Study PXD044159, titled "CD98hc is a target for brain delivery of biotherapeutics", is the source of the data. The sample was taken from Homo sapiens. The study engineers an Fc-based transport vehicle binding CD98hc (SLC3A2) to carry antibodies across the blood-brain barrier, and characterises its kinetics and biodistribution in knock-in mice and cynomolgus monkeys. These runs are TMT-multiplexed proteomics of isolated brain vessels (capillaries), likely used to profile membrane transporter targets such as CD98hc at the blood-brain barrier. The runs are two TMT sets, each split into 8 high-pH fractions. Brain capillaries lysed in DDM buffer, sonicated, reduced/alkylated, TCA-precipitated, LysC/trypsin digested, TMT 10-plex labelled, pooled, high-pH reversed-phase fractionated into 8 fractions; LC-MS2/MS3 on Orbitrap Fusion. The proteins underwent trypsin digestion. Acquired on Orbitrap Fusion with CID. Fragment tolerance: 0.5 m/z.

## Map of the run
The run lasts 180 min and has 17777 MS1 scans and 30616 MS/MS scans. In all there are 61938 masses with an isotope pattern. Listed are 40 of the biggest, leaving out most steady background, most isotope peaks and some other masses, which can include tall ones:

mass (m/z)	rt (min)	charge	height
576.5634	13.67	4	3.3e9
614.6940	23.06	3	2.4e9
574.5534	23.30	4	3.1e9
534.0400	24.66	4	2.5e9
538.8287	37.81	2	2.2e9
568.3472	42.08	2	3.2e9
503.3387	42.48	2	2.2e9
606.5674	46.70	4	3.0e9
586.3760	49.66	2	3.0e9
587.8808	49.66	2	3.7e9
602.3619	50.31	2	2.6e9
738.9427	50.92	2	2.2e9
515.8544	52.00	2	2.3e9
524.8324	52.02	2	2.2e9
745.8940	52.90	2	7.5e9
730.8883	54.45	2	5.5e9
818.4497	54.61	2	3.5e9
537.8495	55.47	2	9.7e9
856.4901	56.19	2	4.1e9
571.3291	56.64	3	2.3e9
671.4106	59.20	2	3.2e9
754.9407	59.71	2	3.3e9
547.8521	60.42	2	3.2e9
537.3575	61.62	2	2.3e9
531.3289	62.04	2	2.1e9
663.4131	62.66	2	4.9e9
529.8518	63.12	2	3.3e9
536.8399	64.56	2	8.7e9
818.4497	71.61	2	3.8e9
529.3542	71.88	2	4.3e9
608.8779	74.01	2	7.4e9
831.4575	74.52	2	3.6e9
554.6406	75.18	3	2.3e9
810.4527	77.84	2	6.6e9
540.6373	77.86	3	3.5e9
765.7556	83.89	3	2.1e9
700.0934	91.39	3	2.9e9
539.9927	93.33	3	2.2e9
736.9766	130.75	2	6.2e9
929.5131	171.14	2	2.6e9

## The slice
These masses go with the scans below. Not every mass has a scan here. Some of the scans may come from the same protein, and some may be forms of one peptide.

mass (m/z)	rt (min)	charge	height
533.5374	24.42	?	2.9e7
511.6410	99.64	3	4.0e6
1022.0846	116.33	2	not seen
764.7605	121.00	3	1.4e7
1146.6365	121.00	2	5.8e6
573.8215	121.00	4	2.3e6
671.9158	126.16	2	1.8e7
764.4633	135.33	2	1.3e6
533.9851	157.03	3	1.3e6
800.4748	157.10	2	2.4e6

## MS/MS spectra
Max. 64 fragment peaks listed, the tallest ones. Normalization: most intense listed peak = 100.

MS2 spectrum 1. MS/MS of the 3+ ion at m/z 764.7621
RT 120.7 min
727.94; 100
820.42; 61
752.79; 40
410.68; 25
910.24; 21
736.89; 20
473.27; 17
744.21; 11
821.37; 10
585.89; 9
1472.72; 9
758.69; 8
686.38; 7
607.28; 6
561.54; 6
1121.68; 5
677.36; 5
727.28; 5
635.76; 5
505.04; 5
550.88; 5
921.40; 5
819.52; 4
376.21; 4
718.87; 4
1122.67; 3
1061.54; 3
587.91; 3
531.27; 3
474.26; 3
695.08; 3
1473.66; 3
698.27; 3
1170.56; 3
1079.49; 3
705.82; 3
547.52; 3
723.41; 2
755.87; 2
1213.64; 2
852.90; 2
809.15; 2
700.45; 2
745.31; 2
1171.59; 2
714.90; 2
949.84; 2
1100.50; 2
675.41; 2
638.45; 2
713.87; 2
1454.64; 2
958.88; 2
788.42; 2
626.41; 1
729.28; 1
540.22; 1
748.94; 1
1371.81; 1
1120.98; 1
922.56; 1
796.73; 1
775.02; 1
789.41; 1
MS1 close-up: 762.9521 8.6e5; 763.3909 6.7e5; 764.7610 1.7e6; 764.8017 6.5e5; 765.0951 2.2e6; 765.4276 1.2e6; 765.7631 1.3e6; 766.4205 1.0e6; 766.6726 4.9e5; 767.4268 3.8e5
Proposed peptide: (tmt)-GATATLPC(cam)VLGTTPPSYK(tmt) (0.90)
Protein: Hyaluronan and proteoglycan link protein 2 (HAPLN2, Q9GZV7)
Ions assigned: y1 = 376.21, y5(2+) = 410.68, b9(2+) = 550.88, y9-H2O(2+) = 587.91, b10(2+) = 607.28, b11(2+) = 635.76, b12-H2O(2+) = 677.36, b12(2+) = 686.38, y4 = 723.41, b13-H2O(2+) = 727.94, b13(2+) = 736.89, b6 = 744.21, b6 13C = 745.31, p-H2O(3+) = 758.69, y5 = 820.42, y5 13C = 821.37, y6 = 921.40, y6 13C = 922.56, y8-H2O = 1061.54, y8 = 1079.49, b9 = 1100.50, b10 = 1213.64, b13 = 1472.72, b13 13C = 1473.66

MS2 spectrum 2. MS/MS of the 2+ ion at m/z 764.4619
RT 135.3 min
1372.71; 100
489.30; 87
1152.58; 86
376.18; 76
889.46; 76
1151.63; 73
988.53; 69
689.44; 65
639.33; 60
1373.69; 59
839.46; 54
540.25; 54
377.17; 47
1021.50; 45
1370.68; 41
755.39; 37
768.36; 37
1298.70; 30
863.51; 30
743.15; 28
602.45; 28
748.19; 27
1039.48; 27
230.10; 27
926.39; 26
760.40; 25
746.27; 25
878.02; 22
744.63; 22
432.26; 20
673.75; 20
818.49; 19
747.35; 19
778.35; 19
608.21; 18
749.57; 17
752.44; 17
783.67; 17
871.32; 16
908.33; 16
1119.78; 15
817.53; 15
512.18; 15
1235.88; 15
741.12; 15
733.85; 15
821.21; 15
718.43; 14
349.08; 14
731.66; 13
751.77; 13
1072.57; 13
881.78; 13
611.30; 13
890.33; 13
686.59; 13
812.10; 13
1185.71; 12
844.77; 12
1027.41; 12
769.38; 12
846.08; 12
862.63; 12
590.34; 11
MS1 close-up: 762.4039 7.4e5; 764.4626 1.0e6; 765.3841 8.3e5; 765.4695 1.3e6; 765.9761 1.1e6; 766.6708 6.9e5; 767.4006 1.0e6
Proposed peptide: (tmt)-FYVEASILK(tmt) (0.99)
Protein: VPS35 endosomal protein-sorting factor-like (VPS35L, Q7Z3J2)
Ions assigned: y1 = 376.18, y2 = 489.30, a2 = 512.18, b2 = 540.25, y3 = 602.45, a3 = 611.30, b3 = 639.33, y4 = 689.44, p-H2O(2+) = 755.39, y5 = 760.40, b4 = 768.36, b4 13C = 769.38, b5 = 839.46, y6 = 889.46, y6 13C = 890.33, b6-H2O = 908.33, b6 = 926.39, y7 = 988.53, b7-H2O = 1021.50, b7 = 1039.48, y8 = 1151.63, b8 = 1152.58

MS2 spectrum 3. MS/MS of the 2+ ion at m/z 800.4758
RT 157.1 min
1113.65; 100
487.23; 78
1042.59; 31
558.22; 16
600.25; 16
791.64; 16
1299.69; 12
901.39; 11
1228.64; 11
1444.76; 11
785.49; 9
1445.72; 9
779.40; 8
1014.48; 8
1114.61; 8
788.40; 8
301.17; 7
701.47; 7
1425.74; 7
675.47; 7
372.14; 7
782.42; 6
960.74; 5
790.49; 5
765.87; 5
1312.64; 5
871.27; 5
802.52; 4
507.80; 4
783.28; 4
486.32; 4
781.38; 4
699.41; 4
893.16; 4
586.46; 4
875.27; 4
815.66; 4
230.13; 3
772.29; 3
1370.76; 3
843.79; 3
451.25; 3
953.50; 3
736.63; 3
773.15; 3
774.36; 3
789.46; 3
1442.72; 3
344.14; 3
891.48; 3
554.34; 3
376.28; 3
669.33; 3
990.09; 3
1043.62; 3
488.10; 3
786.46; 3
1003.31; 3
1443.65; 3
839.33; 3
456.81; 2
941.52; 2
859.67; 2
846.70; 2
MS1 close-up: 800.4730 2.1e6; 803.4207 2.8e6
Proposed peptide: (tmt)-AADAPFVINAIIR (0.99)
Protein: Transmembrane protein 231 (TMEM231, Q9H6L2)
Ions assigned: b1 = 301.17, a2 = 344.14, b2 = 372.14, b3 = 487.23, b3 13C = 488.10, b4 = 558.22, y6 = 699.41, y7-NH3 = 781.38, p-H2O(2+) = 791.64, b7 = 901.39, b8 = 1014.48, y9 = 1042.59, y9 13C = 1043.62, y10 = 1113.65, y10 13C = 1114.61, y11 = 1228.64, y12 = 1299.69, b11 = 1312.64, b12 = 1425.74

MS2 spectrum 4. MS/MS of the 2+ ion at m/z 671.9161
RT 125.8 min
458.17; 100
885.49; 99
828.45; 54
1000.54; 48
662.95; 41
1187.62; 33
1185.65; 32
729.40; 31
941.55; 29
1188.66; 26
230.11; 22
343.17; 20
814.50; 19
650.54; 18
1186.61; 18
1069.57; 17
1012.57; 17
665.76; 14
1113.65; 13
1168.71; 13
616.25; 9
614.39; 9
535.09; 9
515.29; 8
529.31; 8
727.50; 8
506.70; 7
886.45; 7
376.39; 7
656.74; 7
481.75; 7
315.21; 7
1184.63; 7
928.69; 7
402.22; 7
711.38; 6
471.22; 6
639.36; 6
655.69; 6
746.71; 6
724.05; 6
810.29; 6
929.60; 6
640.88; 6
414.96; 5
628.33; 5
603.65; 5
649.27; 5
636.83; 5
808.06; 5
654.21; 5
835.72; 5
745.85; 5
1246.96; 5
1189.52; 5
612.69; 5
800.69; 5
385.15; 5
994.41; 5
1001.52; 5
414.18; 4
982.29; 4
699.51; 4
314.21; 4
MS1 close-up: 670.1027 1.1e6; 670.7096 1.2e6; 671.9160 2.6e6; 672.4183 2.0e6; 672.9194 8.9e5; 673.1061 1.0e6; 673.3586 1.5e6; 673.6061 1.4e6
Proposed peptide: (tmt)-LDASLVIAGVR (0.99)
Protein: Hyaluronan and proteoglycan link protein 2 (HAPLN2, Q9GZV7)
Ions assigned: y3-NH3 = 314.21, a1 = 315.21, b1 = 343.17, y4-NH3 = 385.15, y4 = 402.22, b2 = 458.17, y5 = 515.29, b3 = 529.31, y6 = 614.39, b4 = 616.25, p-H2O(2+) = 662.95, b5-H2O = 711.38, y7 = 727.50, b5 = 729.40, y8 = 814.50, b6 = 828.45, y9 = 885.49, y9 13C = 886.45, b7 = 941.55, y10 = 1000.54, y10 13C = 1001.52, b8 = 1012.57, b9 = 1069.57, b10 = 1168.71

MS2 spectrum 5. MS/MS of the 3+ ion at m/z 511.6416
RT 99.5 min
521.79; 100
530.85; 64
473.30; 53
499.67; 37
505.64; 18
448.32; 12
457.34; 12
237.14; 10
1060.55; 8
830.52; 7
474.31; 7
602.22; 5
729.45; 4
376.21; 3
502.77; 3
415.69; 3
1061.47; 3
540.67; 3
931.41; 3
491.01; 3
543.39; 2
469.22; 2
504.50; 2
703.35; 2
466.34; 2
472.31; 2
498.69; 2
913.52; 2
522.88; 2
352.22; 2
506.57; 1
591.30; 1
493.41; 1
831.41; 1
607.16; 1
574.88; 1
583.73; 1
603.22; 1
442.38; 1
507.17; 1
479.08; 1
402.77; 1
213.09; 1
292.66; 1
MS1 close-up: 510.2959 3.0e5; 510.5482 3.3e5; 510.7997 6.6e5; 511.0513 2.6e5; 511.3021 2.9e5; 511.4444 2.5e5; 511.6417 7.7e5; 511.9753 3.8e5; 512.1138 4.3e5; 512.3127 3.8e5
Proposed peptide: (tmt)-VITWTTEPK(tmt) (0.99)
Protein: CLIP-associating protein 2 (CLASP2, O75122)
Ions assigned: y2(2+) = 237.14, y1 = 376.21, b5(2+) = 415.69, b6-H2O(2+) = 457.34, b6(2+) = 466.34, y2 = 473.30, y2 13C = 474.31, p-H2O(3+) = 505.64, b7-H2O(2+) = 521.79, b7(2+) = 530.85, b3 = 543.39, y3 = 602.22, y3 13C = 603.22, y4 = 703.35, b4 = 729.45, b5 = 830.52, b5 13C = 831.41, b6 = 931.41, b7 = 1060.55, b7 13C = 1061.47

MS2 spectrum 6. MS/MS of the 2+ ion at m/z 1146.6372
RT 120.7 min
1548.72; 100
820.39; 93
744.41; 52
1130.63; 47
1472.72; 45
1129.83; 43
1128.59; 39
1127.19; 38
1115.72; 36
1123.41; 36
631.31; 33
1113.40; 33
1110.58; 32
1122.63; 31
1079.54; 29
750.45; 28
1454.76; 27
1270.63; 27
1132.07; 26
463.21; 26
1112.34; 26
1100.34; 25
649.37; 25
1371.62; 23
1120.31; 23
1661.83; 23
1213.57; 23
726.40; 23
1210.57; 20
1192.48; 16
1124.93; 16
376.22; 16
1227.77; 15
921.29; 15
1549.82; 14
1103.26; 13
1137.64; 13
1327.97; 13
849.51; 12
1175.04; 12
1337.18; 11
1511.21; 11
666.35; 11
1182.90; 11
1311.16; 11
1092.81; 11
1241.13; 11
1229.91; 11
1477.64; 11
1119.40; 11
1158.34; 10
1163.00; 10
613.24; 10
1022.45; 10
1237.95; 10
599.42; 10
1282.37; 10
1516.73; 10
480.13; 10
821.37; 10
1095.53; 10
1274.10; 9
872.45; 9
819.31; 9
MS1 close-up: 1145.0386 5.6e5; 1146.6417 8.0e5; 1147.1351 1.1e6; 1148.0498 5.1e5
Same neutral mass as scan 1, at another charge and at about the same time. Shared peaks include that scan's b6, b10, b13, y1, y5 and y8.
Proposed peptide: (tmt)-GATATLPC(cam)VLGTTPPSYK(tmt) (0.99)
Protein: Hyaluronan and proteoglycan link protein 2 (HAPLN2, Q9GZV7)
Ions assigned: y1 = 376.22, b5-H2O = 613.24, b5 = 631.31, b6-H2O = 726.40, b6 = 744.41, y5 = 820.39, y5 13C = 821.37, y7 = 1022.45, y8 = 1079.54, p-H2O(2+) = 1137.64, y9 = 1192.48, b10 = 1213.57, b11 = 1270.63, b12 = 1371.62, b13-H2O = 1454.76, b13 = 1472.72, y12 = 1548.72, y12 13C = 1549.82, y13 = 1661.83

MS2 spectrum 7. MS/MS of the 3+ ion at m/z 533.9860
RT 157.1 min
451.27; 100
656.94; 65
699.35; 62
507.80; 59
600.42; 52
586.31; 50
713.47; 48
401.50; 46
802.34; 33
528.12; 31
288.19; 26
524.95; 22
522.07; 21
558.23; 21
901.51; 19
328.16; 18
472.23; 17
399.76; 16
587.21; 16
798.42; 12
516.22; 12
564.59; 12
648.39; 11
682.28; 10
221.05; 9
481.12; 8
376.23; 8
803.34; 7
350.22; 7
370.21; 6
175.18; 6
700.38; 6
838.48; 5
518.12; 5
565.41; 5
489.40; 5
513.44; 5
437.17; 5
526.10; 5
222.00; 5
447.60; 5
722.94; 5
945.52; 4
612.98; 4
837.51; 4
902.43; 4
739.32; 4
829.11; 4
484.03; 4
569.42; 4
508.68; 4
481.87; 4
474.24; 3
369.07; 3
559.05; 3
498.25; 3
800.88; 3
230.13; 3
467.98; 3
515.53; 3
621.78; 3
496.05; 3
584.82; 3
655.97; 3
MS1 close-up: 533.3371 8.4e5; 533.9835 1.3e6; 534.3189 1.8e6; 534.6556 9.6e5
The same neutral mass as scan 3, in a different charge state and at about the same time. The peaks in common include scan 3's b4, b7 and y6.
Proposed peptide: (tmt)-AADAPFVINAIIR (0.99)
Protein: Transmembrane protein 231 (TMEM231, Q9H6L2)
Ions assigned: y1 = 175.18, y2 = 288.19, b5(2+) = 328.16, y6(2+) = 350.22, y7(2+) = 399.76, b6(2+) = 401.50, b7(2+) = 451.27, y4 = 472.23, b8(2+) = 507.80, y9(2+) = 522.07, p-H2O(3+) = 528.12, b4 = 558.23, b4 13C = 559.05, b9(2+) = 564.59, y5 = 586.31, y5 13C = 587.21, b10(2+) = 600.42, b11(2+) = 656.94, y6 = 699.35, y6 13C = 700.38, b12(2+) = 713.47, y7 = 798.42, b6 = 802.34, b6 13C = 803.34, b7 = 901.51, b7 13C = 902.43, y8 = 945.52

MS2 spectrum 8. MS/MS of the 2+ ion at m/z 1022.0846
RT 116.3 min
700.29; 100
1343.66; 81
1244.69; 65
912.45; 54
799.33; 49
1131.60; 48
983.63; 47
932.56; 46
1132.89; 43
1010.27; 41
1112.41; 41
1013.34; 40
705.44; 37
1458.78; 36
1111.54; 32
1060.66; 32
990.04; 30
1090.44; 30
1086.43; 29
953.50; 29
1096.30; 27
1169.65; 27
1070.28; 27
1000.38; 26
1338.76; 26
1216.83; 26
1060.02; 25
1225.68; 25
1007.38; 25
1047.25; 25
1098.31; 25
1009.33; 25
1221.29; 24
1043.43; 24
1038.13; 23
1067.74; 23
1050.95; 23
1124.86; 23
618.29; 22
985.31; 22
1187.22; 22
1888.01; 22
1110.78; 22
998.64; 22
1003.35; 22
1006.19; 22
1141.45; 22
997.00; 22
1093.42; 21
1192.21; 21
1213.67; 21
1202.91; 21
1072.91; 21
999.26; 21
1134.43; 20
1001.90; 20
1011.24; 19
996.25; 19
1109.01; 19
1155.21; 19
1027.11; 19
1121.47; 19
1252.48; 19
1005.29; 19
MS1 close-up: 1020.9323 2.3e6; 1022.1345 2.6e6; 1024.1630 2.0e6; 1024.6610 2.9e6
Proposed peptide: (tmt)-NIQDVLAQNLSGGQK(tmt) (0.99)
Protein: ABC-type organic anion transporter ABCA8 (ABCA8, O94911)
Ions assigned: y4 = 618.29, b4 = 700.29, y5 = 705.44, b5 = 799.33, b6 = 912.45, y7 = 932.56, b7 = 983.63, p-H2O(2+) = 1013.34, y8 = 1060.66, b8 = 1111.54, y9 = 1131.60, b9 = 1225.68, y10 = 1244.69, b10 = 1338.76, y11 = 1343.66, y12 = 1458.78

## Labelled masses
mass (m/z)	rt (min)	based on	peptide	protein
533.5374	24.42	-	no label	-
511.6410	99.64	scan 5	(tmt)-VITWTTEPK(tmt)	CLASP2
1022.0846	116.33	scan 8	(tmt)-NIQDVLAQNLSGGQK(tmt)	ABCA8
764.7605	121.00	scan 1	(tmt)-GATATLPC(cam)VLGTTPPSYK(tmt)	HAPLN2
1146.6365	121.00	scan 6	(tmt)-GATATLPC(cam)VLGTTPPSYK(tmt)	HAPLN2
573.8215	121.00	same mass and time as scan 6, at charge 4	(tmt)-GATATLPC(cam)VLGTTPPSYK(tmt)	HAPLN2
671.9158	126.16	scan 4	(tmt)-LDASLVIAGVR	HAPLN2
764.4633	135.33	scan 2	(tmt)-FYVEASILK(tmt)	VPS35L
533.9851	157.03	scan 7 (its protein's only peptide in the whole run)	(tmt)-AADAPFVINAIIR	TMEM231 (rests on one peptide)
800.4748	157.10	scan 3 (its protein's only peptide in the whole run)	(tmt)-AADAPFVINAIIR	TMEM231 (rests on one peptide)

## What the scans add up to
- Scans 1, 4 and 6: 2 peptides of Hyaluronan and proteoglycan link protein 2 (HAPLN2, Q9GZV7). These scans cover residues 50-67 and 109-119 of its 340 residues.